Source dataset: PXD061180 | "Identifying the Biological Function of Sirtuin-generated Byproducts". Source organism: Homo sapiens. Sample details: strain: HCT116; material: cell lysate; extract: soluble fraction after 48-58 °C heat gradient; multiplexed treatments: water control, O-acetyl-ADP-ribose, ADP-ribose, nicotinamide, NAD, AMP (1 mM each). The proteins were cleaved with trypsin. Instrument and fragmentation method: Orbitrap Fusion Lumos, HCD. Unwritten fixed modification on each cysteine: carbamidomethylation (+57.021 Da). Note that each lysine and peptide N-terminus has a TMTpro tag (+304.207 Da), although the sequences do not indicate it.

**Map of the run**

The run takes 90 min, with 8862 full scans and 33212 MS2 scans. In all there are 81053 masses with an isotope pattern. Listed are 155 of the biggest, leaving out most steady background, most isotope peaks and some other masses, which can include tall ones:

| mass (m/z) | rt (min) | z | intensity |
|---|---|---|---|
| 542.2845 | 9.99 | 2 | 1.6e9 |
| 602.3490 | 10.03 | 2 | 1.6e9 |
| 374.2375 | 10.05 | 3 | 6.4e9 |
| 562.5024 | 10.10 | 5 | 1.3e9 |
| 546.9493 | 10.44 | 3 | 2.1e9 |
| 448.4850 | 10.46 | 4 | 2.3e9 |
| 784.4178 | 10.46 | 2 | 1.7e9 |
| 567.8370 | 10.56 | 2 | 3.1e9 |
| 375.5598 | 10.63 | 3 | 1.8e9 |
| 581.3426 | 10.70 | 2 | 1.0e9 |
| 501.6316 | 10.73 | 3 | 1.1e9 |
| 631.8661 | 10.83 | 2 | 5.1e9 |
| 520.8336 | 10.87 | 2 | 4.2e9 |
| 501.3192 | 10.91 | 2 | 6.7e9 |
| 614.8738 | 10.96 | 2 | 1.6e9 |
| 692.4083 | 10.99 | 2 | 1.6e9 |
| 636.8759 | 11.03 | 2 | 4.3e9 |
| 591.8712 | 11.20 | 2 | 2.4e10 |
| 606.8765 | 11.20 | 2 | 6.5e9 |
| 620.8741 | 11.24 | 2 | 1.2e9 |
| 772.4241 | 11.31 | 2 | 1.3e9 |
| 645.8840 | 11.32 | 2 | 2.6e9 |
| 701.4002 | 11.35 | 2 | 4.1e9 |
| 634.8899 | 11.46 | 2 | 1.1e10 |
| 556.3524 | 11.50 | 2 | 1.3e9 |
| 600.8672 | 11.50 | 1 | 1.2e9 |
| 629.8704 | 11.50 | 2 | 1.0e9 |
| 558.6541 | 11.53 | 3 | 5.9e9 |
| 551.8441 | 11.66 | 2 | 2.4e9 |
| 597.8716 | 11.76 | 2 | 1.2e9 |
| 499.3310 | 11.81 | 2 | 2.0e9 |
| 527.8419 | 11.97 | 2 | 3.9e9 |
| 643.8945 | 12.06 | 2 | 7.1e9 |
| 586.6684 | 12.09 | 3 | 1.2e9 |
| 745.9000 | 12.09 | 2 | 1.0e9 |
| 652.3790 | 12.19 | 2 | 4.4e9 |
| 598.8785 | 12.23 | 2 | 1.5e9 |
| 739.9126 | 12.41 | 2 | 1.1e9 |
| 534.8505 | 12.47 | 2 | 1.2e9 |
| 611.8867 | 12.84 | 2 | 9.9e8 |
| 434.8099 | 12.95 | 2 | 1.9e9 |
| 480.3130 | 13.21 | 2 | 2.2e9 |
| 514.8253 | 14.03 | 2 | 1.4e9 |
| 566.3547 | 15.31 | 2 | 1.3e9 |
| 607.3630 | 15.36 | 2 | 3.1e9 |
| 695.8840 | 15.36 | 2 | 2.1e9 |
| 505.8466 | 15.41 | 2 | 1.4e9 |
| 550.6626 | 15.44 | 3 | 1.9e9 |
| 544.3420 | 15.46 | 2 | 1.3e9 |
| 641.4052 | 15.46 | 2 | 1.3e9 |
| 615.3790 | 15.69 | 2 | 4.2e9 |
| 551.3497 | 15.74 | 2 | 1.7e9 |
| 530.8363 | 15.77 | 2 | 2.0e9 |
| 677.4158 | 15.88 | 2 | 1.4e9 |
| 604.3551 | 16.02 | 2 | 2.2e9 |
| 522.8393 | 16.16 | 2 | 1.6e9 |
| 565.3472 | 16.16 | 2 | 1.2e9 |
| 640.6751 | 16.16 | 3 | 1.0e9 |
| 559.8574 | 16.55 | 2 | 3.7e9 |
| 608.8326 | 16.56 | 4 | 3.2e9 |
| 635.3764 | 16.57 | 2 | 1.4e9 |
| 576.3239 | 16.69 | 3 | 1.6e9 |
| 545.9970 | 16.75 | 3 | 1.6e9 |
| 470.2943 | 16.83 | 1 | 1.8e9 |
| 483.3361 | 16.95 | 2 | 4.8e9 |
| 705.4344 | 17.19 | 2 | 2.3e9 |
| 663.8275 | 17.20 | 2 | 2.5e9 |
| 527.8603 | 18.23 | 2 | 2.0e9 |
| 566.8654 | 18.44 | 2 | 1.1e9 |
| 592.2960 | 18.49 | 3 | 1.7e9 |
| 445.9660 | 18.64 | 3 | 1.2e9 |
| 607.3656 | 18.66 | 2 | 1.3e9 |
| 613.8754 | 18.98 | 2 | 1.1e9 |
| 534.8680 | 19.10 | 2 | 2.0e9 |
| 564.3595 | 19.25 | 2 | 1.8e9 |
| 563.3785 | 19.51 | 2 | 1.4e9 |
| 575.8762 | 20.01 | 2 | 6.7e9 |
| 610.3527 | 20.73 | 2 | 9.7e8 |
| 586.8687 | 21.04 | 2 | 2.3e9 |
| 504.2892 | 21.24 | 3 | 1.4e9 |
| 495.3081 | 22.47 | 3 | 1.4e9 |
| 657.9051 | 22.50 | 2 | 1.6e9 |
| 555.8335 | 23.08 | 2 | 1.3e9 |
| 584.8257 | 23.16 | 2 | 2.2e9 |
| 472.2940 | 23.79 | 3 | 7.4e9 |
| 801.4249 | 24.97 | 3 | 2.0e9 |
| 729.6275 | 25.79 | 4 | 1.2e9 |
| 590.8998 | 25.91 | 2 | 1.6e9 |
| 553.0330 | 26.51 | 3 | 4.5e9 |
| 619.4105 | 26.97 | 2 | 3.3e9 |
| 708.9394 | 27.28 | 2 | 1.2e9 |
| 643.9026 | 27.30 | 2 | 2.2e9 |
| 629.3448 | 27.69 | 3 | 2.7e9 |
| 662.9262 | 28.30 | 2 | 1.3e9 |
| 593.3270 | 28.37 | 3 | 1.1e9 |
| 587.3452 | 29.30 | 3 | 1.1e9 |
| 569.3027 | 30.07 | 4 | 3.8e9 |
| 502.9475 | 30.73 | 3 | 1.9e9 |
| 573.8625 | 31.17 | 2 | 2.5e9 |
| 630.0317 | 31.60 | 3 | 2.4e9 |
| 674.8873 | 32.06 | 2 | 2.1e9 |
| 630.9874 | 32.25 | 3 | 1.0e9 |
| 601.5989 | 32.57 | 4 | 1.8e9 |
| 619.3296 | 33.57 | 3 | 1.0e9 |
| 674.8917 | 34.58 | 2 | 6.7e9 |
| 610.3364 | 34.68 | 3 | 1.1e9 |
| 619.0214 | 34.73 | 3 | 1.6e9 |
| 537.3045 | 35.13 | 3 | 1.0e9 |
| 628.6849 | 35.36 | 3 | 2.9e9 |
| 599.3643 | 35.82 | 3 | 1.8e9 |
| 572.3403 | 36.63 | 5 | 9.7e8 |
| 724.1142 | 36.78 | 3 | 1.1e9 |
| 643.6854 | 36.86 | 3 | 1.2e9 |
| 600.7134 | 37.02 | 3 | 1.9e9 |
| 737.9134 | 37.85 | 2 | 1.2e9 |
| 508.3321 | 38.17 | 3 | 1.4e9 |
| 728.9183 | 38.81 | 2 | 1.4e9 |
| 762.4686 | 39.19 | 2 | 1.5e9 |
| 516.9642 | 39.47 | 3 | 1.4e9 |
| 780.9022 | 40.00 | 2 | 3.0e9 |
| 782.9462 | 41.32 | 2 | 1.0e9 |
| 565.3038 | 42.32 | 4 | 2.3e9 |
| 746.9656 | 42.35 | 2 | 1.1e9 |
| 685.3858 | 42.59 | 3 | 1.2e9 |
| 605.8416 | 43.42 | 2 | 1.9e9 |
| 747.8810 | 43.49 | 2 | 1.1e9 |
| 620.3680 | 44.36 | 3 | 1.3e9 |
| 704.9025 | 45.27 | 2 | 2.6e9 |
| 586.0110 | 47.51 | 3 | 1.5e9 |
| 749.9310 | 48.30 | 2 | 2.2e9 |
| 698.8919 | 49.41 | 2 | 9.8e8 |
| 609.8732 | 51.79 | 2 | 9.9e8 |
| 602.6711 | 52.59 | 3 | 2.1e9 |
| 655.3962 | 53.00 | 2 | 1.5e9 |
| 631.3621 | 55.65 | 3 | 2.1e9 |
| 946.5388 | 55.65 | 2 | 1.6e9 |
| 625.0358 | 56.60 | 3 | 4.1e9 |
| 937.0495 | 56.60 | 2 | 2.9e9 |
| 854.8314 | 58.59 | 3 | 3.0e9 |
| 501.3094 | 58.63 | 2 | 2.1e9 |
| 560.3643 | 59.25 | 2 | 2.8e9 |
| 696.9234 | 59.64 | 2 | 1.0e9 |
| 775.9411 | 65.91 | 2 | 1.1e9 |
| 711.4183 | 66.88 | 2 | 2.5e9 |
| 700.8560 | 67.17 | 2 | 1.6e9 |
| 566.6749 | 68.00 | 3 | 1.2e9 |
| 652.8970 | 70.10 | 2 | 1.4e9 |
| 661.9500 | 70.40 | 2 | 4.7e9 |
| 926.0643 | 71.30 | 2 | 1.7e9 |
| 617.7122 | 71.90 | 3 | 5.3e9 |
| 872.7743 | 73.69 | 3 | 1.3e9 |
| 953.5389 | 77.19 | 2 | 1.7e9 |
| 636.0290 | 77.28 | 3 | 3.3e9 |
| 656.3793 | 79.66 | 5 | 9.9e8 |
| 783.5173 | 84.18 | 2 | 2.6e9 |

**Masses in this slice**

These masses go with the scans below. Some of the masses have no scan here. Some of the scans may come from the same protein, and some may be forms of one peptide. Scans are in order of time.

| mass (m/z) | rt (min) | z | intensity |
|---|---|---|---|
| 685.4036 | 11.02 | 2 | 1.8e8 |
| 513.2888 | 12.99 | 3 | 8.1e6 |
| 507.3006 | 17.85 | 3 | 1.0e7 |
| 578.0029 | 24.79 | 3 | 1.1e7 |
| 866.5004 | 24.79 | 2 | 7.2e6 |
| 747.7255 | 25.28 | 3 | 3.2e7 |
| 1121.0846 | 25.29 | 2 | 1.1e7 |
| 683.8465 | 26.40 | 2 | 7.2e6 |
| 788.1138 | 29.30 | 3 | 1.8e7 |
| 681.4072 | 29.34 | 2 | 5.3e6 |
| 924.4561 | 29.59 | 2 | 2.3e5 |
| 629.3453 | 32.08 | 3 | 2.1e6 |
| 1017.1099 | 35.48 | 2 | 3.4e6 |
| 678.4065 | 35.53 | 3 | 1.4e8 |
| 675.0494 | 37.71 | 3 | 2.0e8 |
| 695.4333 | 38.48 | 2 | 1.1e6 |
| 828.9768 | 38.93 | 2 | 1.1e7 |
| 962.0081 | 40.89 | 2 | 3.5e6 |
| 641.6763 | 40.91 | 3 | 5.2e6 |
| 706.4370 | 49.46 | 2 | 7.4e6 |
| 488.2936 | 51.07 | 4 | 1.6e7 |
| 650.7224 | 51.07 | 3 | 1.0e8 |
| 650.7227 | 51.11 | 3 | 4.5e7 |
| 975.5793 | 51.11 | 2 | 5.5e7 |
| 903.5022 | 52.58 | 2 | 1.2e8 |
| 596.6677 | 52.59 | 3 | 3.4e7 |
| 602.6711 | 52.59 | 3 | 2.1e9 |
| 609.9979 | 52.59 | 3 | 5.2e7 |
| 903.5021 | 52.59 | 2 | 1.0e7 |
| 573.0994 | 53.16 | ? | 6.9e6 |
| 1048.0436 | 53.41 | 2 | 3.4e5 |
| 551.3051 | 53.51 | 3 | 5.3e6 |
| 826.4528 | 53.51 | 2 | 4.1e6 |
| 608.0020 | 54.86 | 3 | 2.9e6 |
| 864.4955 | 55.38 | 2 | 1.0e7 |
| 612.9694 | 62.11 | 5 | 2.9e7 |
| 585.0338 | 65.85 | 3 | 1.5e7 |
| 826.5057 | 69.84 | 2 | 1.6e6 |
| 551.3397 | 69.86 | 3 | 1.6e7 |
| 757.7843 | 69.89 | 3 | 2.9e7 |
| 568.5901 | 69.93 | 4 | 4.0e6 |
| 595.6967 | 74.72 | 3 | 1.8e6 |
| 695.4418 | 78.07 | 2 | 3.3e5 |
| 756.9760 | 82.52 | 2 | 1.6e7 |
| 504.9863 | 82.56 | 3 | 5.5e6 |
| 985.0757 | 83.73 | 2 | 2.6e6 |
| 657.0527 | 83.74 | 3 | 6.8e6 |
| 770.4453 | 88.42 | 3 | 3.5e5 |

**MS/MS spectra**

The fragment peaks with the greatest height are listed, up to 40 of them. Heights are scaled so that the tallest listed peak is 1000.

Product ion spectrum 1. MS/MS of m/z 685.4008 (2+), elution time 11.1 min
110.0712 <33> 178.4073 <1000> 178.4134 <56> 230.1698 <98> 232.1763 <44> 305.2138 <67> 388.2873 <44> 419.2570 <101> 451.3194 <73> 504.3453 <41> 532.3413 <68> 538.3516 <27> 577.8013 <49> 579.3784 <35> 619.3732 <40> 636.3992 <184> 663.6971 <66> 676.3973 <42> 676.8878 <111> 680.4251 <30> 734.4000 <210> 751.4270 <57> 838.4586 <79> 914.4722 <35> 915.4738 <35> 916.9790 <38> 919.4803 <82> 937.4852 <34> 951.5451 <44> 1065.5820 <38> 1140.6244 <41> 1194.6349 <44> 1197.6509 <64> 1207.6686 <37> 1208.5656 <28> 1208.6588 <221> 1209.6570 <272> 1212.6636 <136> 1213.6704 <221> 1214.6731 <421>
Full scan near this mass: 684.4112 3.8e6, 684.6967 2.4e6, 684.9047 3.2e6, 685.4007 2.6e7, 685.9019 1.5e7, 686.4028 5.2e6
Peak annotations: 451.3194 y1; 579.3784 y2; 636.3992 y3; 751.4270 y4; 838.4586 y5; 951.5451 y6; 419.2570 b1; 532.3413 b2; 619.3732 b3; 734.4000 b4; 919.4803 b6; 504.3453 a2; 676.3973 parent-H2O^2+; 676.8878 parent-NH3^2+; 305.2138 tag ion
Likeliest peptide: NLSDGQK
P(correct): 99%
Other possibilities: none close

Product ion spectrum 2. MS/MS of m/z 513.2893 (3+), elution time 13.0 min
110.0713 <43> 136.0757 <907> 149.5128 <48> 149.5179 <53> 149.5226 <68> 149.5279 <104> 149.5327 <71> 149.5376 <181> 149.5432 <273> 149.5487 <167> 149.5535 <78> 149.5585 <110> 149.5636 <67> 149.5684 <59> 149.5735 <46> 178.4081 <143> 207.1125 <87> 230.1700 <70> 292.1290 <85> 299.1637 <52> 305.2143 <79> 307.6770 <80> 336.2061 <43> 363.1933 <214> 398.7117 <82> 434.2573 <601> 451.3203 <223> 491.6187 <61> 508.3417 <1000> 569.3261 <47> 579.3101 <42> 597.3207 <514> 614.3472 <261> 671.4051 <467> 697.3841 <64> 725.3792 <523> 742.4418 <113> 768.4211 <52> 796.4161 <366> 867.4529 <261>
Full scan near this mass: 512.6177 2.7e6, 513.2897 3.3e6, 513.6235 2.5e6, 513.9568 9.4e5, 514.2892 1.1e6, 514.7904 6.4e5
Peak annotations: 451.3203 y1; 508.3417 y2; 671.4051 y3; 336.2061 y3^2+; 742.4418 y4; 434.2573 b1; 597.3207 b2; 725.3792 b3; 796.4161 b4; 867.4529 b5; 579.3101 b2-H2O; 569.3261 a2; 697.3841 a3; 768.4211 a4; 292.1290 int YQ; 136.0757 immonium Y; 305.2143 tag ion
Likeliest peptide: EYQAAYGK
P(correct): 99%
Other possibilities: none close

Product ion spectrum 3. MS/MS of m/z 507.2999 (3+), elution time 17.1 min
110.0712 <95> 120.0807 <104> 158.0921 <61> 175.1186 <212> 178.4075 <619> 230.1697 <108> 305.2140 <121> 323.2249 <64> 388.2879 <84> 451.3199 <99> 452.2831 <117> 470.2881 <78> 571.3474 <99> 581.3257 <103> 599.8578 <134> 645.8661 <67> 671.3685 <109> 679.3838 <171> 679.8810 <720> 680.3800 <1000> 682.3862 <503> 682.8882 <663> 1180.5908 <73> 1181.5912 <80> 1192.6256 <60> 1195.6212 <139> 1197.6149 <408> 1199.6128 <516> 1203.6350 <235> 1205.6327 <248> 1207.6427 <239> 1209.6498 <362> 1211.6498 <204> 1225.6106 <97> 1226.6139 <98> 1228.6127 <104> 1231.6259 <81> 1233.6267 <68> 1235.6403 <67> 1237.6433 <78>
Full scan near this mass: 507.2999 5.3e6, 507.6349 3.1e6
Peak annotations: 175.1186 y1; 470.2881 y5^2+; 452.2831 b1; 581.3257 b2; 571.3474 b4^2+; 599.8578 b5^2+; 158.0921 y1-NH3; 120.0807 immonium F; 305.2140 tag ion
Likeliest peptide: FEQKGFR
P(correct): 90%
Other possibilities: none close

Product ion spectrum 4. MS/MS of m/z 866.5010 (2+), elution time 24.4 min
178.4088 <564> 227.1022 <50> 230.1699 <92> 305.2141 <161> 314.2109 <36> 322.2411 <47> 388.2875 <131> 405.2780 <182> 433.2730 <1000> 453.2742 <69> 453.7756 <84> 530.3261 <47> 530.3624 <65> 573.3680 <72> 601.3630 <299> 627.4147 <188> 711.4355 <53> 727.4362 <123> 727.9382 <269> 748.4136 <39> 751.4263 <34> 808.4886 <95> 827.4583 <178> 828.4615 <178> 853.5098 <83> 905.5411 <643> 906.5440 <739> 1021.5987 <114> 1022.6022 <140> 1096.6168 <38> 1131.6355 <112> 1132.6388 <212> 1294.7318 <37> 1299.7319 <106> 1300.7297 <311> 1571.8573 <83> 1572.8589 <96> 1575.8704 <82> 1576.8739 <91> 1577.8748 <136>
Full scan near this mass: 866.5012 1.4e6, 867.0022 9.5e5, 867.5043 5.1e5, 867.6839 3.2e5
Peak annotations: 711.4355 y3; 808.4886 y4; 905.5411 y5; 453.2742 y5^2+; 1131.6355 y7; 1299.7319 y9; 433.2730 b1; 530.3261 b2; 601.3630 b3; 827.4583 b5; 727.4362 b8^2+; 405.2780 a1; 573.3680 a3; 227.1022 int PE; 530.3624 int PK; 627.4147 int PPK; 853.5098 int PEPPK; 305.2141 tag ion; 828.4615 b5 M+1; 906.5440 y5 M+1
Likeliest peptide: QPAPEPPKPY
P(correct): 99%
Other possibilities: none close

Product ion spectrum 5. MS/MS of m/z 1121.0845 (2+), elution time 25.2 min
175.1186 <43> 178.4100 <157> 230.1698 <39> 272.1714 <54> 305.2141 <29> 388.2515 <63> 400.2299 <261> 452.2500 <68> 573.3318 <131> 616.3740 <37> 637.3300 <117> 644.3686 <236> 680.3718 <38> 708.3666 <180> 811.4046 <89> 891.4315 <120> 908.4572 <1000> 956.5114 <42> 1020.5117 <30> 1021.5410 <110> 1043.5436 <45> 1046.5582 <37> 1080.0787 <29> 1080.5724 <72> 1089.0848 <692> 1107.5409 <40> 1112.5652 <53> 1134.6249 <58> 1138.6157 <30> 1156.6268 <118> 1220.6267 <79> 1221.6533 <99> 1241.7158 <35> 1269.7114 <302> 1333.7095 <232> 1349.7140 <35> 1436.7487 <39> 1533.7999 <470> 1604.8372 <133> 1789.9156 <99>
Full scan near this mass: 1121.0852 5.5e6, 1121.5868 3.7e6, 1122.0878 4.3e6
Peak annotations: 175.1186 y1; 272.1714 y2; 400.2299 y3; 811.4046 y7; 908.4572 y8; 1021.5410 y9; 1134.6249 y10; 1221.6533 y11; 1349.7140 y12; 1436.7487 y13; 1533.7999 y14; 1604.8372 y15; 1789.9156 y17; 452.2500 b1; 637.3300 b3; 708.3666 b4; 1020.5117 b7; 1107.5409 b8; 1220.6267 b9; 1333.7095 b10; 891.4315 y8-NH3; 573.3318 b3-CH4SO; 644.3686 b4-CH4SO; 956.5114 b7-CH4SO; 1043.5436 b8-CH4SO; 1156.6268 b9-CH4SO; 1269.7114 b10-CH4SO; 680.3718 a4; 1089.0848 parent-CH4SO^2+; 1112.5652 parent-NH3^2+; 305.2141 tag ion
Likeliest peptide: M[Oxidation]GQAPSQSLLPPAQDQPR
P(correct): 99%
Other possibilities: none close

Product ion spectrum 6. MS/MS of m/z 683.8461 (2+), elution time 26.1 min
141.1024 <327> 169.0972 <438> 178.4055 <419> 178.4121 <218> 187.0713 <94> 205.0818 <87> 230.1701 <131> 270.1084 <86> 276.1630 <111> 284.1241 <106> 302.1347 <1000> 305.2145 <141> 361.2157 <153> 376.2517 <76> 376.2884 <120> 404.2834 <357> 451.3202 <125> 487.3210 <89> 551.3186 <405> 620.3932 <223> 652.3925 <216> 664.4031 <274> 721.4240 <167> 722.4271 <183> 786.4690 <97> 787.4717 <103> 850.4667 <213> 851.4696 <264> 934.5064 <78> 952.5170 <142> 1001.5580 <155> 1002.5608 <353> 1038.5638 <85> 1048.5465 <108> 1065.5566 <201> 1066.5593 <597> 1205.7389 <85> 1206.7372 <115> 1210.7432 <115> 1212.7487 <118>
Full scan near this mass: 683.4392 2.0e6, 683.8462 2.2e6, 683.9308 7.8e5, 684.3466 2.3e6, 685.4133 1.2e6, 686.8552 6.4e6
Peak annotations: 205.0818 y2; 302.1347 y3; 404.2834 b1; 551.3186 b2; 664.4031 b3; 721.4240 b4; 850.4667 b5; 1065.5566 b7; 187.0713 y2-H2O; 284.1241 y3-H2O; 487.3210 b2-CH4SO; 786.4690 b5-CH4SO; 1001.5580 b7-CH4SO; 376.2884 a1; 305.2145 tag ion
Likeliest peptide: VM[Oxidation]LGETNPAD
P(correct): 99%
Other possibilities: none close

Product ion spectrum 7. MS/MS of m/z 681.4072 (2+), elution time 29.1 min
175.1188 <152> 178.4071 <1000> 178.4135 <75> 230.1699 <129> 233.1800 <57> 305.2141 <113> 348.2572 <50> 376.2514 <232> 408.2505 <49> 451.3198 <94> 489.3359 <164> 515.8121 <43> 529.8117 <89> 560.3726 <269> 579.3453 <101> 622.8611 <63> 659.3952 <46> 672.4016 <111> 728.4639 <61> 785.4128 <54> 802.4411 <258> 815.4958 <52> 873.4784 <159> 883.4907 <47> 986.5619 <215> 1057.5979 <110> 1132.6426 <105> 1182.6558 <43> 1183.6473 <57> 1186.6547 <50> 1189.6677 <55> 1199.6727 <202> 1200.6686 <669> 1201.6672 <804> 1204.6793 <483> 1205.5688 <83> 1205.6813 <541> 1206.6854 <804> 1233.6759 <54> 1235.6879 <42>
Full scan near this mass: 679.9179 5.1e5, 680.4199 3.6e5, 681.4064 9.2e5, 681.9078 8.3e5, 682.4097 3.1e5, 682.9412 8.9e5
Peak annotations: 175.1188 y1; 802.4411 y8; 873.4784 y9; 986.5619 y10; 376.2514 b1; 489.3359 b2; 560.3726 b3; 728.4639 b5; 815.4958 b6; 785.4128 y8-NH3; 348.2572 a1; 672.4016 parent-H2O^2+; 305.2141 tag ion
Likeliest peptide: ALAPASLTSAR
P(correct): 99%
Other possibilities: none close

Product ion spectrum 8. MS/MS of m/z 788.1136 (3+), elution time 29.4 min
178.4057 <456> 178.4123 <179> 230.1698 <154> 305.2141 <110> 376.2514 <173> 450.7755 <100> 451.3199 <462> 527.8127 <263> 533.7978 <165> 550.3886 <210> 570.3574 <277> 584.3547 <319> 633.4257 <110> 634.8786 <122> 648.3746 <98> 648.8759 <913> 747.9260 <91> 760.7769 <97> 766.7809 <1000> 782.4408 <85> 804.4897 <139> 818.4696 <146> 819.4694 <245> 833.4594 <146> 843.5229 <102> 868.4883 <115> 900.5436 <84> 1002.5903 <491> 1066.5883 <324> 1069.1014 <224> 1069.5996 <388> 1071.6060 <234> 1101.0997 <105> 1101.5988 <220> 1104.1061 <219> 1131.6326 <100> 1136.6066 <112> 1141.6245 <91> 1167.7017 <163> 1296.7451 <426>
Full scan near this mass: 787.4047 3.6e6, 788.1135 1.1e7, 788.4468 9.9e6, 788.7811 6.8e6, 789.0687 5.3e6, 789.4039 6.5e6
Peak annotations: no ion series assigned
Likeliest peptide: no peptide assigned

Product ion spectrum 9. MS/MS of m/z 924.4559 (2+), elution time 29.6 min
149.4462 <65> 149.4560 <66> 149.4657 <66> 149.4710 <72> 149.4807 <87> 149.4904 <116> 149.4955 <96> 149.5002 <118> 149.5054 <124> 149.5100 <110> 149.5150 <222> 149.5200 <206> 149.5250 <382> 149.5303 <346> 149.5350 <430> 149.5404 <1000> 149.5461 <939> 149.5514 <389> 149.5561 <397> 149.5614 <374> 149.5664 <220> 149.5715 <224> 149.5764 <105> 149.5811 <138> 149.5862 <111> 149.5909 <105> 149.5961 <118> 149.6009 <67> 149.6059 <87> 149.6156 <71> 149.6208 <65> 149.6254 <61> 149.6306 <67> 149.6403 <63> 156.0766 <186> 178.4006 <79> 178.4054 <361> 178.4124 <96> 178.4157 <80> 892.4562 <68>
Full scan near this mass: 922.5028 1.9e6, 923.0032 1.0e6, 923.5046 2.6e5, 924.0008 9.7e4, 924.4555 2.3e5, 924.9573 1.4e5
Peak annotations: 156.0766 y1; 892.4562 parent-CH4SO^2+
Likeliest peptide: QQTDM[Oxidation]AVNWAGGLH
P(correct): 50%
Other possibilities: none close

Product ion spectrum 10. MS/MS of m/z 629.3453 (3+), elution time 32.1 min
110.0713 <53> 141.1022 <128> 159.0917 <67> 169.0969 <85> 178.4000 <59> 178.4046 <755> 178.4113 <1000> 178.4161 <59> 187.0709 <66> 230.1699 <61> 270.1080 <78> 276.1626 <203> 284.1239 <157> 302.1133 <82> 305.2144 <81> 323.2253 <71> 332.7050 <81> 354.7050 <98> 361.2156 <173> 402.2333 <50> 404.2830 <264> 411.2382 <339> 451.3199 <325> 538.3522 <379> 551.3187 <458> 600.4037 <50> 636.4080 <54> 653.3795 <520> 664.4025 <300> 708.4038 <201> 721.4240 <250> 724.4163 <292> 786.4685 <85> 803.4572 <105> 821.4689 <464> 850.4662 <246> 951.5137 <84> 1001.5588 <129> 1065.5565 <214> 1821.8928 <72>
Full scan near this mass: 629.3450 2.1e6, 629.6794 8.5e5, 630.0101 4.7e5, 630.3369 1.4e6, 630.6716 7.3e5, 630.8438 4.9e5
Relative to scan 6, the neutral mass is about 519.34 Da heavier. The peaks in common include scan 6's b1, b2, b3, b4, b5 and b7. Moved by the same mass: scan 6's y2 to 724.4163 (y4 here), y3 to 821.4689 (y5 here).
Peak annotations: 451.3199 y1; 538.3522 y2; 653.3795 y3; 724.4163 y4; 821.4689 y5; 411.2382 y5^2+; 404.2830 b1; 551.3187 b2; 664.4025 b3; 721.4240 b4; 850.4662 b5; 951.5137 b6; 1065.5565 b7; 803.4572 y5-H2O; 402.2333 y5-H2O^2+; 600.4037 b3-CH4SO; 786.4685 b5-CH4SO; 1001.5588 b7-CH4SO; 636.4080 a3; 141.1022 int PA-CO; 169.0969 int PA; 187.0709 int GE; 284.1239 int PAD; 305.2144 tag ion
Likeliest peptide: VM[Oxidation]LGETNPADSK
P(correct): 99%
Other possibilities: none close

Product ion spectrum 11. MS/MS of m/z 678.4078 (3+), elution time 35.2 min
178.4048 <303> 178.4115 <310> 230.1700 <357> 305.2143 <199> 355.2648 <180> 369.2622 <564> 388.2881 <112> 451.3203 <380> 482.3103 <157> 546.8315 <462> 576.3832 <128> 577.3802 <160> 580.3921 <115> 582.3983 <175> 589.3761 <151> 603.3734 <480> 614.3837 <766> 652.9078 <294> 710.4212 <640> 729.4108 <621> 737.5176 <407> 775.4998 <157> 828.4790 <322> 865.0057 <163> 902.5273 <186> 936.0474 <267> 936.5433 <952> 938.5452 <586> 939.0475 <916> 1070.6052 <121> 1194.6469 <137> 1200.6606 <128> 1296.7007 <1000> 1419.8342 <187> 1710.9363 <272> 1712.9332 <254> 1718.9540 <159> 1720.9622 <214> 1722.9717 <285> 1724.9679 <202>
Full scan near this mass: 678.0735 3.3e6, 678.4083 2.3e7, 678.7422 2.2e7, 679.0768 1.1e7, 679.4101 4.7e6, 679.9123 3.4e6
Peak annotations: 451.3203 y1; 614.3837 y2; 729.4108 y3; 828.4790 y4; 1070.6052 y6; 1296.7007 y8; 737.5176 b1; 369.2622 b1^2+; 482.3103 b3^2+; 546.8315 b4^2+; 603.3734 b5^2+; 652.9078 b6^2+; 1419.8342 b7; 710.4212 b7^2+; 305.2143 tag ion
Likeliest peptide: KPEELVDYK
P(correct): 99%
Other possibilities: none close

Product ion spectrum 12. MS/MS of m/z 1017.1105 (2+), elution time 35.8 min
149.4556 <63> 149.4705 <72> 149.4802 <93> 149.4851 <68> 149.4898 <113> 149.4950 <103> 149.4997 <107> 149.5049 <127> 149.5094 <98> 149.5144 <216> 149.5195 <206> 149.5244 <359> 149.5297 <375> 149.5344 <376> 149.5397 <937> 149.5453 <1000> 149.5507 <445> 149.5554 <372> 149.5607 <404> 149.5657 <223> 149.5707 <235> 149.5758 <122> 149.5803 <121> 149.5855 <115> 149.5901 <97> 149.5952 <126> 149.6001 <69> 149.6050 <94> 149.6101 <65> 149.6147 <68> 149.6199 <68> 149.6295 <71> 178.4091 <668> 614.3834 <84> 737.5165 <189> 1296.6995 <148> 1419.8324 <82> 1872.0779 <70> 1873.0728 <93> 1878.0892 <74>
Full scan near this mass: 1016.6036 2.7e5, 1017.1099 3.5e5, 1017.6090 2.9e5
Peak annotations: no ion series assigned
Likeliest peptide: not identified

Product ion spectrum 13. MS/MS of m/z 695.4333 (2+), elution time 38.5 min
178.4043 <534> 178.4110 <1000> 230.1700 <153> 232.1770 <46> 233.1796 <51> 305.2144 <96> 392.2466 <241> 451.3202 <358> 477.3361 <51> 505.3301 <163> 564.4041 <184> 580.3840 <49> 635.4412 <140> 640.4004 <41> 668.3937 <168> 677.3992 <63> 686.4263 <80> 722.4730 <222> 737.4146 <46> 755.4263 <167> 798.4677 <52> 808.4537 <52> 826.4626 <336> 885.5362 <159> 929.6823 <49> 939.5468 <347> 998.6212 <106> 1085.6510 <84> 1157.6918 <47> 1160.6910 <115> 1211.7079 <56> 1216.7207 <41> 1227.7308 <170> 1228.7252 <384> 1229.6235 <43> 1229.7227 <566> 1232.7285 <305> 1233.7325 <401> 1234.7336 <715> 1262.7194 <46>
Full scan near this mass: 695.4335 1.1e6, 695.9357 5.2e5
Peak annotations: 451.3202 y1; 564.4041 y2; 635.4412 y3; 722.4730 y4; 885.5362 y5; 998.6212 y6; 392.2466 b1; 505.3301 b2; 668.3937 b3; 755.4263 b4; 826.4626 b5; 939.5468 b6; 737.4146 b4-H2O; 808.4537 b5-H2O; 477.3361 a2; 640.4004 a3; 798.4677 a5; 686.4263 parent-H2O^2+; 305.2144 tag ion
Likeliest peptide: SLYSAIK
P(correct): 99%
Other possibilities: none close

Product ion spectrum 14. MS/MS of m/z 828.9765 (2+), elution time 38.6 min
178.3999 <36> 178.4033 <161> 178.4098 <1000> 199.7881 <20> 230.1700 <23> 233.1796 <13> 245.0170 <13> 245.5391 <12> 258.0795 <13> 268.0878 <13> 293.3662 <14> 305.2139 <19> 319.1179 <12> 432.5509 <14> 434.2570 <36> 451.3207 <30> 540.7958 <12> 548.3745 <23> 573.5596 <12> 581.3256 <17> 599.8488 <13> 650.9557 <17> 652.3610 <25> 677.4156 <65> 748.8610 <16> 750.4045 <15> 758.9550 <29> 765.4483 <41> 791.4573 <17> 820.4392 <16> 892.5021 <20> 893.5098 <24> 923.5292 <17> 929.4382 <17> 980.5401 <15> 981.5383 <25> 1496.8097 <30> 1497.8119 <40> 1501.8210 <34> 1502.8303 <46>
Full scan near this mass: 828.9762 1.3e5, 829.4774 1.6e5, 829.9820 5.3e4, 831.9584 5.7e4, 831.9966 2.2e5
Peak annotations: 451.3207 y1; 677.4156 y3; 791.4573 y4; 892.5021 y5; 434.2570 b1; 581.3256 b2; 652.3610 b3; 765.4483 b4; 980.5401 b6; 305.2139 tag ion
Likeliest peptide: EFALTNPEK
P(correct): 90%
Other possibilities: none close

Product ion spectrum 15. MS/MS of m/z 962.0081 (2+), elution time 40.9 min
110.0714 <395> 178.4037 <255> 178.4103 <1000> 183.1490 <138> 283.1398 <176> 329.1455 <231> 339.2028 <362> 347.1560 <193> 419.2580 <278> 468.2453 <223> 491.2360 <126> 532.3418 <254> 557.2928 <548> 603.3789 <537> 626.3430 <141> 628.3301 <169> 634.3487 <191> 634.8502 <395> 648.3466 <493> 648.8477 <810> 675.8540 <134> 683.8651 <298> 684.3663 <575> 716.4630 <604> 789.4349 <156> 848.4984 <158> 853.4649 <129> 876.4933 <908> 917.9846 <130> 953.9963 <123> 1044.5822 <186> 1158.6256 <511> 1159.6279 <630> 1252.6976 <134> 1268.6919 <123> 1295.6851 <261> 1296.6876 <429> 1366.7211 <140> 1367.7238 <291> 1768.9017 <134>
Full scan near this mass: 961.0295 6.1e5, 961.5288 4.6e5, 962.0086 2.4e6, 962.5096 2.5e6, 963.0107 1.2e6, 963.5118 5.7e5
Peak annotations: 347.1560 y3; 557.2928 y5; 628.3301 y6; 419.2580 b1; 532.3418 b2; 603.3789 b3; 716.4630 b4; 876.4933 b5; 1044.5822 b7; 1158.6256 b8; 1295.6851 b9; 648.3466 b9^2+; 1366.7211 b10; 683.8651 b10^2+; 329.1455 y3-H2O; 848.4984 a5; 283.1398 int PAN; 339.2028 int PLQ; 468.2453 int PLQE; 491.2360 int PANHA; 110.0714 immonium H; 1159.6279 b8 M+1
Likeliest peptide: NLALCPANHAPLQEA
P(correct): 99%
Other possibilities: none close

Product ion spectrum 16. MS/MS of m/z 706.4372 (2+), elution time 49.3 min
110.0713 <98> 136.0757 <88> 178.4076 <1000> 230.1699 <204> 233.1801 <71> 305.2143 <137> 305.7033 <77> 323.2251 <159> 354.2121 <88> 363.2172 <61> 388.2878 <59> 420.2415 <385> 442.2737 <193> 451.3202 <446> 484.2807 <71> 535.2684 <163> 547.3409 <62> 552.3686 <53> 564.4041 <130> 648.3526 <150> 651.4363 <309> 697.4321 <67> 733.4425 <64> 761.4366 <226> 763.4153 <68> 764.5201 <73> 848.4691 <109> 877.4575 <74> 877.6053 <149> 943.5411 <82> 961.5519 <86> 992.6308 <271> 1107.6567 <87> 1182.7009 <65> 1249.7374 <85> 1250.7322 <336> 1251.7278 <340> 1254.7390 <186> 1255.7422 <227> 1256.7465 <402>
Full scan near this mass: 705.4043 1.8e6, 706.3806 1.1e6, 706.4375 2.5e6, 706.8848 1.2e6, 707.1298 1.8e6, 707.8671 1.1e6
Peak annotations: 451.3202 y1; 564.4041 y2; 651.4363 y3; 764.5201 y4; 877.6053 y5; 992.6308 y6; 420.2415 b1; 535.2684 b2; 648.3526 b3; 761.4366 b4; 848.4691 b5; 961.5519 b6; 943.5411 b6-H2O; 733.4425 a4; 697.4321 parent-H2O^2+; 305.2143 tag ion
Likeliest peptide: DDLLSLK
P(correct): 50%
Other possibilities: DDILSLK (confidence 50%)

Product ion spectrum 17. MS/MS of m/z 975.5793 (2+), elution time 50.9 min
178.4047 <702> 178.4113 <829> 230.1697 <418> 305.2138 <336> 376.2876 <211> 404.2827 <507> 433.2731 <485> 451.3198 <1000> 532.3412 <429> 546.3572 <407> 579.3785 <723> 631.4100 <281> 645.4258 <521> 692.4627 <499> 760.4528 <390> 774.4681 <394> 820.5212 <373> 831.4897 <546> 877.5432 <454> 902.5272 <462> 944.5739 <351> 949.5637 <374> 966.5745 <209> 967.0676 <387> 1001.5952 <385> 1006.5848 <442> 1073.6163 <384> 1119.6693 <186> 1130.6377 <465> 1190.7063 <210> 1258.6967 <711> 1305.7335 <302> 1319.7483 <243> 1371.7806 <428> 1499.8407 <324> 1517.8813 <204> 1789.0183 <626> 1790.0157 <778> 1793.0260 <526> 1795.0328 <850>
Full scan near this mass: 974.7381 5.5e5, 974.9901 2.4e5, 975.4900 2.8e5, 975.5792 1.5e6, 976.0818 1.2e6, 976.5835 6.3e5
Peak annotations: 451.3198 y1; 579.3785 y2; 692.4627 y3; 820.5212 y5; 877.5432 y6; 1006.5848 y7; 1119.6693 y8; 1190.7063 y9; 1319.7483 y10; 404.2827 b1; 532.3412 b2; 631.4100 b3; 760.4528 b4; 831.4897 b5; 944.5739 b6; 1073.6163 b7; 1130.6377 b8; 1258.6967 b10; 1371.7806 b11; 1499.8407 b12; 376.2876 a1; 966.5745 parent-H2O^2+; 967.0676 parent-NH3^2+; 305.2138 tag ion
Likeliest peptide: VQVEAIEGGALQK
P(correct): 99%
Other possibilities: none close

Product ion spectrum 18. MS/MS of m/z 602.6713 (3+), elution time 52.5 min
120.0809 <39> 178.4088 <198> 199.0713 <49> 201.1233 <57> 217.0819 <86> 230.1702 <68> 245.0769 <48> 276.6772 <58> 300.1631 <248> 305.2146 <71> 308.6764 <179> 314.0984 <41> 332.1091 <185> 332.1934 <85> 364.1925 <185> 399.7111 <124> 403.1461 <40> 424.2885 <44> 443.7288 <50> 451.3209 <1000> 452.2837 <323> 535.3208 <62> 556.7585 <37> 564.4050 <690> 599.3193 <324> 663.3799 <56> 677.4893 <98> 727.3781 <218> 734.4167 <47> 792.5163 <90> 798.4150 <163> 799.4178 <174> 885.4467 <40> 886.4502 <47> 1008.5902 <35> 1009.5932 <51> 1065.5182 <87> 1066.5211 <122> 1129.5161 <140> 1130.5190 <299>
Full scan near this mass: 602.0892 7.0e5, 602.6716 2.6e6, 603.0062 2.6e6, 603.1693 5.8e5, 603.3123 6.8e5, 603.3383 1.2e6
Peak annotations: 451.3209 y1; 564.4050 y2; 677.4893 y3; 792.5163 y4; 1008.5902 y6; 452.2837 b1; 599.3193 b2; 727.3781 b3; 798.4150 b4; 885.4467 b5; 1129.5161 b7; 535.3208 b2-CH4SO; 663.3799 b3-CH4SO; 734.4167 b4-CH4SO; 1065.5182 b7-CH4SO; 424.2885 a1; 199.0713 int SE-H2O; 217.0819 int SE; 245.0769 int ED; 314.0984 int SED-H2O; 332.1091 int SED; 403.1461 int ASED; 120.0809 immonium F; 305.2146 tag ion
Likeliest peptide: FM[Oxidation]QASEDLLK
P(correct): 99%
Other possibilities: none close

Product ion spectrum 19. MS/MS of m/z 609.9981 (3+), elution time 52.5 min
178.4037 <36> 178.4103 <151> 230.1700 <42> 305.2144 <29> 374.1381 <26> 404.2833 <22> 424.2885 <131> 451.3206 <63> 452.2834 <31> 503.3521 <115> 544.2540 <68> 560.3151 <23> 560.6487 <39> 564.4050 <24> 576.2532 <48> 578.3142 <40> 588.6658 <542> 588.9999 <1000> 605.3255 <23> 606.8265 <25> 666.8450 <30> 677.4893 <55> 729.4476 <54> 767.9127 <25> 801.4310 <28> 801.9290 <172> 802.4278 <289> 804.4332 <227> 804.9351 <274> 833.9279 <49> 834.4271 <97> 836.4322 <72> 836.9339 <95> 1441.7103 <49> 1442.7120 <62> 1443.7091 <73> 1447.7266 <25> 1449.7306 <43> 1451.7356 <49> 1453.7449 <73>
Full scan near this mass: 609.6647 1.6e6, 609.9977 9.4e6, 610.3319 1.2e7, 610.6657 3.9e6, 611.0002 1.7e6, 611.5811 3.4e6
Peak annotations: 451.3206 y1; 564.4050 y2; 677.4893 y3; 452.2834 b1; 606.8265 y8-NH3^2+; 424.2885 a1; 588.6658 parent-CH4SO^3+; 305.2144 tag ion; 588.9999 parent-CH4SO^3+ M+1
Likeliest peptide: FM[Oxidation]QASEDLLK and a sodium ion in place of a proton (+21.982 Da), position not fixed by the fragments
P(correct): 40%
Other possibilities: none close

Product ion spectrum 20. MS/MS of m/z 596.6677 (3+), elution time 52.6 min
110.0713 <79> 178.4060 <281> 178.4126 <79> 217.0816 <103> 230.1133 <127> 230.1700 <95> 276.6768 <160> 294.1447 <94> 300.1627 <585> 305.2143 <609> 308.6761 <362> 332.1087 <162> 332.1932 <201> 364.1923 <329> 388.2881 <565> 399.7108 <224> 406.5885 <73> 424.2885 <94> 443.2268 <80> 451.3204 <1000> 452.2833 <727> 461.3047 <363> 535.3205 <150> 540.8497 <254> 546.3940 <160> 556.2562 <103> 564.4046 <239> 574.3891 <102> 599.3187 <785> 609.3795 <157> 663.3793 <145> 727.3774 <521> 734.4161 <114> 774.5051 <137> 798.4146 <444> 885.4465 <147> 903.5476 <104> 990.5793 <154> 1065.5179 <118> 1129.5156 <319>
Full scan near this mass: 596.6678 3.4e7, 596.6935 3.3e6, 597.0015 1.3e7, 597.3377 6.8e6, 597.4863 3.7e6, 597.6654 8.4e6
Relative to scan 18, this peptide measures about 18.01 Da lighter. Shared peaks include scan 18's b1, b2, b3, b4, b5, y1 and y2. Moved by the same mass: that scan's y4 to 774.5051, y6 to 990.5793.
Peak annotations: 451.3204 y1; 564.4046 y2; 774.5051 y4; 903.5476 y5; 990.5793 y6; 452.2833 b1; 599.3187 b2; 727.3774 b3; 798.4146 b4; 885.4465 b5; 546.3940 y2-H2O; 535.3205 b2-CH4SO; 663.3793 b3-CH4SO; 734.4161 b4-CH4SO; 424.2885 a1; 217.0816 int SE; 305.2143 tag ion
Likeliest peptide: FM[Oxidation]QASED[Dehydrated]LLK
P(correct): 75%
Other possibilities: none close

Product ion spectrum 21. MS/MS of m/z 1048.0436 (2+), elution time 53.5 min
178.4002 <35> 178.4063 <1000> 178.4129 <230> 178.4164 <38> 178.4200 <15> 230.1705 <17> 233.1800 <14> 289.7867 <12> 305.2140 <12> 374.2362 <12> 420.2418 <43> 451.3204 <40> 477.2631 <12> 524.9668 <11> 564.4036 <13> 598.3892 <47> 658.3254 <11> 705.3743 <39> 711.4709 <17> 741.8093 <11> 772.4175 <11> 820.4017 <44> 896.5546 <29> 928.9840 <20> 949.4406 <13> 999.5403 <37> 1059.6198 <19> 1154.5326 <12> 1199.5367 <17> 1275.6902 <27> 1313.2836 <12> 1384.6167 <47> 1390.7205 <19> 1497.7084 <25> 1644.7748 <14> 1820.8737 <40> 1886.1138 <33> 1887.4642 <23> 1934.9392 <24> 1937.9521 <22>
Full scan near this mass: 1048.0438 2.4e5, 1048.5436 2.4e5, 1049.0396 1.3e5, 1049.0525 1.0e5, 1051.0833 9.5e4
Peak annotations: 451.3204 y1; 598.3892 y2; 711.4709 y3; 896.5546 y5; 1059.6198 y6; 1275.6902 y8; 1390.7205 y9; 420.2418 b1; 477.2631 b2; 705.3743 b4; 820.4017 b5; 949.4406 b6; 1199.5367 b8; 1384.6167 b10; 1497.7084 b11; 1644.7748 b12; 305.2140 tag ion
Likeliest peptide: DGIDDESYGQIFK
P(correct): 99%
Other possibilities: none close

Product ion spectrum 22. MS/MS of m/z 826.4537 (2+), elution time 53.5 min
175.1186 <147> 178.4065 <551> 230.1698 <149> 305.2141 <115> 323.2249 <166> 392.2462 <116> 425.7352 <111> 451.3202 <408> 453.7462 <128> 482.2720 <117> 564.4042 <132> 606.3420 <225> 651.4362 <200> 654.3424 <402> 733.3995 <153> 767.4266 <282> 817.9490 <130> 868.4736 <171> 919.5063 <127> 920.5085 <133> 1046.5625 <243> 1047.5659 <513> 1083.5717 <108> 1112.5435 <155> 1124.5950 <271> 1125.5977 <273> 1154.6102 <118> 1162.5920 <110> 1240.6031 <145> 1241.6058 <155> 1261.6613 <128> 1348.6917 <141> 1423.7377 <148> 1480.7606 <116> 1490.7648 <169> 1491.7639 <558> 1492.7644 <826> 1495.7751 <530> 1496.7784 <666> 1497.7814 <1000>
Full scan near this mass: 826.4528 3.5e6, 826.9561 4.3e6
Peak annotations: 175.1186 y1; 733.3995 y6; 1046.5625 y9; 392.2462 b1; 606.3420 b3; 919.5063 b6; 482.2720 y4-NH3; 305.2141 tag ion; 920.5085 b6 M+1
Likeliest peptide: SVDLAEYAPNLR
P(correct): 90%
Other possibilities: none close

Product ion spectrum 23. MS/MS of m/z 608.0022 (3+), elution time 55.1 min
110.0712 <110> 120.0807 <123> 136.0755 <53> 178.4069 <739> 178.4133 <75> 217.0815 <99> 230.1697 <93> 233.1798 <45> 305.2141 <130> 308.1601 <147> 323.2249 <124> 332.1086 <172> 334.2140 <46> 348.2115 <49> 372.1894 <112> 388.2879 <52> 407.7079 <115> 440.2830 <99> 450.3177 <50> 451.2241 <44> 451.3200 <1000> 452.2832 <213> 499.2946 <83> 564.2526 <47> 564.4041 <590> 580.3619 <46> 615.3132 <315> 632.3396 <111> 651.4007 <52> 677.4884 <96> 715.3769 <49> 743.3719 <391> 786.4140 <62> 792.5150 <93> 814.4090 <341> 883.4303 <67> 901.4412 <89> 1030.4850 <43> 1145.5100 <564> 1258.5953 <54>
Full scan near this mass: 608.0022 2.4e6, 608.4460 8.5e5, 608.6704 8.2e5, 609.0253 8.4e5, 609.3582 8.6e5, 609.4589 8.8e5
Relative to scan 18, the neutral mass is about 15.99 Da heavier. The peaks in common include scan 18's b1, y1, y2, y3 and y4. Moved by the same mass: that scan's b2 to 615.3132, b3 to 743.3719, b4 to 814.4090, b5 to 901.4412, b7 to 1145.5100.
Peak annotations: 451.3200 y1; 564.4041 y2; 677.4884 y3; 792.5150 y4; 452.2832 b1; 615.3132 b2; 743.3719 b3; 814.4090 b4; 901.4412 b5; 1030.4850 b6; 1145.5100 b7; 1258.5953 b8; 883.4303 b5-H2O; 715.3769 a3; 786.4140 a4; 217.0815 int SE; 332.1086 int SED; 120.0807 immonium F; 305.2141 tag ion
Likeliest peptide: FM[Dioxidation]QASEDLLK
P(correct): 90%
Other possibilities: none close

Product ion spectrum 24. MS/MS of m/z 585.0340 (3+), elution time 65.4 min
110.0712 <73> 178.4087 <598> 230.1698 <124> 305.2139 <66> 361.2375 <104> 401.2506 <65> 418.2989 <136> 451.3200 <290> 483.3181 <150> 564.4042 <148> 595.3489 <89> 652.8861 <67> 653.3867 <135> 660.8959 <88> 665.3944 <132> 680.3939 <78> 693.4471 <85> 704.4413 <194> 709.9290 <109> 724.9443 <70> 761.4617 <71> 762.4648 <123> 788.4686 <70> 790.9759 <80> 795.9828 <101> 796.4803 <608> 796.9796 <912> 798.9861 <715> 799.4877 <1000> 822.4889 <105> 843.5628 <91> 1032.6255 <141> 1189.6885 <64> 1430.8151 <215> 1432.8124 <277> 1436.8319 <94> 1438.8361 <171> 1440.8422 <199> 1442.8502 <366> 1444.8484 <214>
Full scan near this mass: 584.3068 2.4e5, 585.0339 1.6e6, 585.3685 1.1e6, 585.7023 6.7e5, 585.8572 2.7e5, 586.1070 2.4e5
Peak annotations: 451.3200 y1; 564.4042 y2; 693.4471 y3; 822.4889 y4; 1032.6255 y6; 418.2989 b1; 361.2375 b3^2+; 1189.6885 b7; 595.3489 b7^2+; 704.4413 b3-NH3; 401.2506 b4-NH3^2+; 305.2139 tag ion
Likeliest peptide: LFRPIEELK
P(correct): 99%
Other possibilities: none close

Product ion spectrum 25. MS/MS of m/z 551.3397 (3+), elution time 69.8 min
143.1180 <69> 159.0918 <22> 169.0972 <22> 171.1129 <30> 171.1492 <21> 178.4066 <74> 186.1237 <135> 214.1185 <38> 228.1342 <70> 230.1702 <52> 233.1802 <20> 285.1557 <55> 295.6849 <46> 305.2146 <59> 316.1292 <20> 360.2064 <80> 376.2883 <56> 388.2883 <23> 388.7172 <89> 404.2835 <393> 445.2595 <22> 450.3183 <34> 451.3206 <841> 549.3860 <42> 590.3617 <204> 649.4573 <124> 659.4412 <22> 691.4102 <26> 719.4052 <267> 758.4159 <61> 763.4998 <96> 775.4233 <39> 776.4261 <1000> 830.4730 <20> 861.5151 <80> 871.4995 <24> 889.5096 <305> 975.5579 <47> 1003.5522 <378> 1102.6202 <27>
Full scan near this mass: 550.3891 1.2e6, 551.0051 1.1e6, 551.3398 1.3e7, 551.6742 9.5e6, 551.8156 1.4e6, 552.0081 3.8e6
Peak annotations: 451.3206 y1; 649.4573 y3; 763.4998 y4; 404.2835 b1; 590.3617 b2; 719.4052 b3; 776.4261 b4; 889.5096 b5; 1003.5522 b6; 1102.6202 b7; 758.4159 b4-H2O; 871.4995 b5-H2O; 376.2883 a1; 691.4102 a3; 861.5151 a5; 975.5579 a6; 143.1180 int GL-CO; 171.1129 int GL; 186.1237 int NV-CO; 214.1185 int NV; 228.1342 int LN; 285.1557 int GLN; 316.1292 int WE; 159.0918 immonium W; 305.2146 tag ion
Likeliest peptide: VWEGLNVVK
P(correct): 99%
Other possibilities: none close

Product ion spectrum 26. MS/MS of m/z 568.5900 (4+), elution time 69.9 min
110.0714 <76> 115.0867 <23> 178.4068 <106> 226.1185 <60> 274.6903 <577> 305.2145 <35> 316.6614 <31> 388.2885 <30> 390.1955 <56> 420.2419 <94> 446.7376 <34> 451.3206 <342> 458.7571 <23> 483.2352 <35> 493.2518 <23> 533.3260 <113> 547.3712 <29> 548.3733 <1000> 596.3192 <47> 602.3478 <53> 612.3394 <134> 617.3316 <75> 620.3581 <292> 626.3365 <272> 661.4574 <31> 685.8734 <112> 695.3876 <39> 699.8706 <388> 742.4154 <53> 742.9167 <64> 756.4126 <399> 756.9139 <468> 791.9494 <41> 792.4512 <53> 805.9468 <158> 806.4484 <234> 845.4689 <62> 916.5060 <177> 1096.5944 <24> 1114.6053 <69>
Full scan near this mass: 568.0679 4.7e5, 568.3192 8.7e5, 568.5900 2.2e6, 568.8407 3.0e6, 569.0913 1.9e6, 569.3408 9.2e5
Peak annotations: 451.3206 y1; 548.3733 y2; 274.6903 y2^2+; 661.4574 y3; 420.2419 b1; 533.3260 b2; 620.3581 b3; 845.4689 b5; 916.5060 b6; 1114.6053 b8; 626.3365 b9^2+; 699.8706 b10^2+; 756.4126 b11^2+; 805.9468 b12^2+; 602.3478 b3-H2O; 1096.5944 b8-H2O; 617.3316 b9-H2O^2+; 226.1185 int PQ; 483.2352 int PTHF; 596.3192 int PTHFL; 695.3876 int PTHFLV; 110.0714 immonium H; 305.2145 tag ion; 756.9139 b11^2+ M+1; 806.4484 b12^2+ M+1
Likeliest peptide: DISPQAPTHFLVIPK
P(correct): 99%
Other possibilities: none close

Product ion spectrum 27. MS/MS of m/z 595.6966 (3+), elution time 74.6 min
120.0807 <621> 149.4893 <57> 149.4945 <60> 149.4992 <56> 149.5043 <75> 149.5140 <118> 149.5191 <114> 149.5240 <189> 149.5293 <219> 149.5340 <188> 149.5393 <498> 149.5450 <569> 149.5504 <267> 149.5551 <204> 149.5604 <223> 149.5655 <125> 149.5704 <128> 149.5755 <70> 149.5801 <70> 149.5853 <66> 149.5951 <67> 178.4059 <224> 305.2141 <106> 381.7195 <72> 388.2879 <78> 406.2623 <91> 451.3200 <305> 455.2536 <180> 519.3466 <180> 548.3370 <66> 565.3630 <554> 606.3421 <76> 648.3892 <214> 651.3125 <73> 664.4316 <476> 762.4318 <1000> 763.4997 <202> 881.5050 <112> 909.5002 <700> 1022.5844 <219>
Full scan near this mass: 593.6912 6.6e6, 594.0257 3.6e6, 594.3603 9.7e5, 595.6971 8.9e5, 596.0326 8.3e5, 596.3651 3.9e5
Peak annotations: 451.3200 y1; 565.3630 y2; 664.4316 y3; 763.4997 y4; 406.2623 b1; 519.3466 b2; 648.3892 b3; 762.4318 b4; 909.5002 b5; 1022.5844 b6; 548.3370 y2-NH3; 881.5050 a5; 120.0807 immonium F; 305.2141 tag ion
Likeliest peptide: TIENFLVVNK
P(correct): 99%
Other possibilities: none close

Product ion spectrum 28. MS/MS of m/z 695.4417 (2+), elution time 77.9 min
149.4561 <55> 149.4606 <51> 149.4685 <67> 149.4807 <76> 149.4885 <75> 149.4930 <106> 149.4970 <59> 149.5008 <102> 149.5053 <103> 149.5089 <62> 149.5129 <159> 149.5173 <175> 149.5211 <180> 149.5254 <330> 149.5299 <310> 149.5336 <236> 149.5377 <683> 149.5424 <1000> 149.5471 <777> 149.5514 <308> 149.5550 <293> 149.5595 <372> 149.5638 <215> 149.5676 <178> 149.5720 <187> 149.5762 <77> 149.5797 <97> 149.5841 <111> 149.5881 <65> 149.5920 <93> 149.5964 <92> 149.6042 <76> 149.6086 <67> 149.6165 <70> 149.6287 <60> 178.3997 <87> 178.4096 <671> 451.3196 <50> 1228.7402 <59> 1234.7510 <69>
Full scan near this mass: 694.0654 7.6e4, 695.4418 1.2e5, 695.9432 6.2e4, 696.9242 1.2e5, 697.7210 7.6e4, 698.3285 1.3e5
Peak annotations: no ion series assigned
Likeliest peptide: no peptide assigned

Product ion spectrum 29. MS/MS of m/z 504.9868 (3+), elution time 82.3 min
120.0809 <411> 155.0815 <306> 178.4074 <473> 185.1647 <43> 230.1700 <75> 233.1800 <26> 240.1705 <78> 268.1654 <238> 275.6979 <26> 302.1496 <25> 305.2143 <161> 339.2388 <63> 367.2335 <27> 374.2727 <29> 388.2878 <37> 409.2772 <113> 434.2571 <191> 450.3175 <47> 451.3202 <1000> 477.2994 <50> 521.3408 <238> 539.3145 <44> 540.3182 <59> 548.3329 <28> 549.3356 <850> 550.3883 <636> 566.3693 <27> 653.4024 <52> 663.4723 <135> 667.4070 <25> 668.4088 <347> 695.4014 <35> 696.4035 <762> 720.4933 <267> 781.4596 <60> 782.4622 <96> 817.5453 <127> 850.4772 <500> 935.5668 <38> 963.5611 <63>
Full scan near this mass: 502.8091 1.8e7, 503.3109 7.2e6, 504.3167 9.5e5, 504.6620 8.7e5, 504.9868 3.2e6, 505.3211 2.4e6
Peak annotations: 451.3202 y1; 550.3883 y2; 275.6979 y2^2+; 663.4723 y3; 720.4933 y4; 817.5453 y5; 409.2772 y5^2+; 549.3356 b2; 696.4035 b3; 850.4772 b5; 963.5611 b6; 374.2727 a1; 521.3408 a2; 668.4088 a3; 935.5668 a6; 155.0815 int PG; 268.1654 int PGL; 302.1496 int FPG; 367.2335 int PGLV; 120.0809 immonium F; 305.2143 tag ion
Likeliest peptide: PFFPGLVK
P(correct): 99%
Other possibilities: none close

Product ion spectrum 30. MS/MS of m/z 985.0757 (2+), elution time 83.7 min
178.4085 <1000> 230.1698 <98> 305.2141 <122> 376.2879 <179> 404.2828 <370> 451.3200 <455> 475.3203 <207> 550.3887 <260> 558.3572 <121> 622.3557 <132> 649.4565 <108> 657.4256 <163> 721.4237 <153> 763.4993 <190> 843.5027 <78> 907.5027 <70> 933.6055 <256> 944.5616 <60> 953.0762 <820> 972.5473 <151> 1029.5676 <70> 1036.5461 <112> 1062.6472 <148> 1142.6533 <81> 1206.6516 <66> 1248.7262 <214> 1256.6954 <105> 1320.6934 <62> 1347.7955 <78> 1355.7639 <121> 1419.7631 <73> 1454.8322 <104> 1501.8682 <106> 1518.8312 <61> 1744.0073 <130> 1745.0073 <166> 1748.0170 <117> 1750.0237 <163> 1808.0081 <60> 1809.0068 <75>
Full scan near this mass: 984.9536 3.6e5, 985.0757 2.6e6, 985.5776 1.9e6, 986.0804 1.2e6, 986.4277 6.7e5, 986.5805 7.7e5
Relative to scan 25, the neutral mass is about 317.14 Da heavier. Shared peaks include scan 25's b1, y1, y3 and y4. Moved by the same mass: scan 25's b2 to 907.5027 (b5 here), b3 to 1036.5461 (b6 here), b5 to 1206.6516 (b8 here), b6 to 1320.6934 (b9 here), b7 to 1419.7631 (b10 here).
Peak annotations: 451.3200 y1; 550.3887 y2; 649.4565 y3; 763.4993 y4; 933.6055 y6; 1062.6472 y7; 1248.7262 y8; 1347.7955 y9; 404.2828 b1; 475.3203 b2; 622.3557 b3; 721.4237 b4; 907.5027 b5; 1036.5461 b6; 1206.6516 b8; 1320.6934 b9; 1419.7631 b10; 1518.8312 b11; 1501.8682 y11-CH4SO; 558.3572 b3-CH4SO; 657.4256 b4-CH4SO; 843.5027 b5-CH4SO; 972.5473 b6-CH4SO; 1029.5676 b7-CH4SO; 1142.6533 b8-CH4SO; 1256.6954 b9-CH4SO; 1355.7639 b10-CH4SO; 1454.8322 b11-CH4SO; 376.2879 a1; 953.0762 parent-CH4SO^2+; 305.2141 tag ion
Likeliest peptide: VAM[Oxidation]VWEGLNVVK
P(correct): 99%
Other possibilities: none close

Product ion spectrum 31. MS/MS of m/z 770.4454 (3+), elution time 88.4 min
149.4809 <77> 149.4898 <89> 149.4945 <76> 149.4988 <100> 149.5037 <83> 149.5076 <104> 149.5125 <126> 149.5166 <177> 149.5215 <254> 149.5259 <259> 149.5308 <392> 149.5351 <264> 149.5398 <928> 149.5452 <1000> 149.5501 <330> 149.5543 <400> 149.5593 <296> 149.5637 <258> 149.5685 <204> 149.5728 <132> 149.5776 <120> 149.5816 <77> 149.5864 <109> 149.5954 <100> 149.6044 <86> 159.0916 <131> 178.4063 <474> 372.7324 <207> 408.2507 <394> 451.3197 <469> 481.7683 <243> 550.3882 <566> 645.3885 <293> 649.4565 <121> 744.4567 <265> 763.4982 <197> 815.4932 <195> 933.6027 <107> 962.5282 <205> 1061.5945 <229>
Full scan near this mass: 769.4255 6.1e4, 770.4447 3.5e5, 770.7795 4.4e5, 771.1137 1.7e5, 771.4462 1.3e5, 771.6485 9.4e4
Compared with scan 30, this peptide measures about 340.18 Da heavier. The peaks in common include that scan's y1, y2, y3, y4 and y6. Moved by the same mass: scan 30's b1 to 744.4567 (b5 here), b2 to 815.4932 (b6 here), b3 to 962.5282 (b7 here), b4 to 1061.5945 (b8 here).
Peak annotations: 451.3197 y1; 550.3882 y2; 649.4565 y3; 763.4982 y4; 933.6027 y6; 645.3885 b4; 744.4567 b5; 815.4932 b6; 962.5282 b7; 1061.5945 b8; 159.0916 immonium W
Likeliest peptide: SGPVVAM[Oxidation]VWEGLNVVK
P(correct): 99%
Other possibilities: none close

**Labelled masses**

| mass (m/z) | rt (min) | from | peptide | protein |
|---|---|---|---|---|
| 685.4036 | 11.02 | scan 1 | NLSDGQK | ABCF2 |
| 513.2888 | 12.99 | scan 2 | EYQAAYGK | ANXA3 |
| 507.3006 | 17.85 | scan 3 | FEQKGFR | NME2 (or a close relative) |
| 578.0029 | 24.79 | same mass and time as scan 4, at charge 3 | QPAPEPPKPY | SRRM2 |
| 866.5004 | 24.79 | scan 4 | QPAPEPPKPY | SRRM2 |
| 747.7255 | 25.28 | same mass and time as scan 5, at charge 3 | M[Oxidation]GQAPSQSLLPPAQDQPR | SRRM2 |
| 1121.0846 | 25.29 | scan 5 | M[Oxidation]GQAPSQSLLPPAQDQPR | SRRM2 |
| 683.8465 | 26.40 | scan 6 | VM[Oxidation]LGETNPAD | NME2 (or a close relative) |
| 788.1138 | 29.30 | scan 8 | unknown | - |
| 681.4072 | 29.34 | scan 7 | ALAPASLTSAR | SRRM2 |
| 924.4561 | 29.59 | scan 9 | QQTDM[Oxidation]AVNWAGGLH (uncertain) | HDAC2, if the peptide is right |
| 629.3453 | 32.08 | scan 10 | VM[Oxidation]LGETNPADSK | NME2 (or a close relative) |
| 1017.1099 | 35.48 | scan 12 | unknown | - |
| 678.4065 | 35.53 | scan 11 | KPEELVDYK | NME2 (or a close relative) |
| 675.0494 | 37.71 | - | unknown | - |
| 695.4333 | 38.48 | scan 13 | SLYSAIK | ANXA3 |
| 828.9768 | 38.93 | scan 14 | EFALTNPEK | SIL1 |
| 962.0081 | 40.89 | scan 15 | NLALCPANHAPLQEA | JUP |
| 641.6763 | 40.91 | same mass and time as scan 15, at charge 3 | NLALCPANHAPLQEA | JUP |
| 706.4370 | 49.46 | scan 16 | DDLLSLK (I or L uncertain) | PPFIBP1 (or a close relative) |
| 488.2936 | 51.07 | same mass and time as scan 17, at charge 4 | VQVEAIEGGALQK | SIL1 |
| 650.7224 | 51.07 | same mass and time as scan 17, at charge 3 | VQVEAIEGGALQK | SIL1 |
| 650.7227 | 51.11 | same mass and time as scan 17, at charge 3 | VQVEAIEGGALQK | SIL1 |
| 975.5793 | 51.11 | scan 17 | VQVEAIEGGALQK | SIL1 |
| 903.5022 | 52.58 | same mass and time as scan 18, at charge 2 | FM[Oxidation]QASEDLLK | a variant or close relative of NME2 |
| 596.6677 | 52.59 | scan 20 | FM[Oxidation]QASED[Dehydrated]LLK (uncertain) | a variant or close relative of NME2, if the peptide is right |
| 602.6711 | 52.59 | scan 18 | FM[Oxidation]QASEDLLK | a variant or close relative of NME2 |
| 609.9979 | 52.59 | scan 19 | FM[Oxidation]QASEDLLK and a sodium ion in place of a proton (+21.982 Da), position not fixed by the fragments (only a guess) | a variant or close relative of NME2, if the peptide is right |
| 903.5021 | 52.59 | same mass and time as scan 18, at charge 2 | FM[Oxidation]QASEDLLK | a variant or close relative of NME2 |
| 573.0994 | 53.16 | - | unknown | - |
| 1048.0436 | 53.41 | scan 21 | DGIDDESYGQIFK | HDAC2 |
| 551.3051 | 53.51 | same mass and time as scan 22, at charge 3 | SVDLAEYAPNLR | PPFIBP1 (or a close relative) |
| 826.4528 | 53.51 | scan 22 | SVDLAEYAPNLR | PPFIBP1 (or a close relative) |
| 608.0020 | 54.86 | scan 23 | FM[Dioxidation]QASEDLLK | a variant or close relative of NME2 |
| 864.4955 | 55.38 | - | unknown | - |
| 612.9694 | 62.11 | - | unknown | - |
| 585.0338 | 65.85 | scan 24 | LFRPIEELK | SIL1 |
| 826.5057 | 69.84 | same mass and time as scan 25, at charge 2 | VWEGLNVVK | NME2 (or a close relative) |
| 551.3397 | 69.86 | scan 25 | VWEGLNVVK | NME2 (or a close relative) |
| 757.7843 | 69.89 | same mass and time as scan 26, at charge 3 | DISPQAPTHFLVIPK | HINT1 |
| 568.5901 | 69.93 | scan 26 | DISPQAPTHFLVIPK | HINT1 |
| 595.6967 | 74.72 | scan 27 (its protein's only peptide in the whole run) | TIENFLVVNK | MYRF (rests on one peptide) |
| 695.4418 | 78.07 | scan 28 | unknown | - |
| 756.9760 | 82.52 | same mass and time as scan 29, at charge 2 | PFFPGLVK | NME2 (or a close relative) |
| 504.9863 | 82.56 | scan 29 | PFFPGLVK | NME2 (or a close relative) |
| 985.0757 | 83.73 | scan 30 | VAM[Oxidation]VWEGLNVVK | NME2 (or a close relative) |
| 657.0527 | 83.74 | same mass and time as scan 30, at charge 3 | VAM[Oxidation]VWEGLNVVK | NME2 (or a close relative) |
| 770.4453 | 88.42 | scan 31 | SGPVVAM[Oxidation]VWEGLNVVK | NME2 (or a close relative) |

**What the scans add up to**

- Scans 2 and 13: 2 peptides of Annexin A3 (ANXA3, P12429). These scans cover residues 59-66 and 298-304 of its 323 residues.
- Scans 3, 6, 10, 11, 18, 23, 25, 29, 30 and 31: 9 peptides of Nucleoside diphosphate kinase B (NME2, P22392) or of its close relatives. Scans 19 and 20 may belong here too.
- Scans 4, 5 and 7: 3 peptides of Serine/arginine repetitive matrix protein 2 (SRRM2, Q9UQ35). These scans cover residues 162-171, 2360-2370 and 2431-2448 of its 2752 residues.
- Scans 14, 17 and 24: 3 peptides of Nucleotide exchange factor SIL1 (SIL1, Q9H173). These scans cover residues 37-45, 160-168 and 260-272 of its 461 residues.
- Scans 16 and 22: 2 peptides of Liprin-beta-1 (PPFIBP1, Q86W92). These scans cover residues 756-762 and 818-829 of its 1011 residues. Each could also come from a close relative.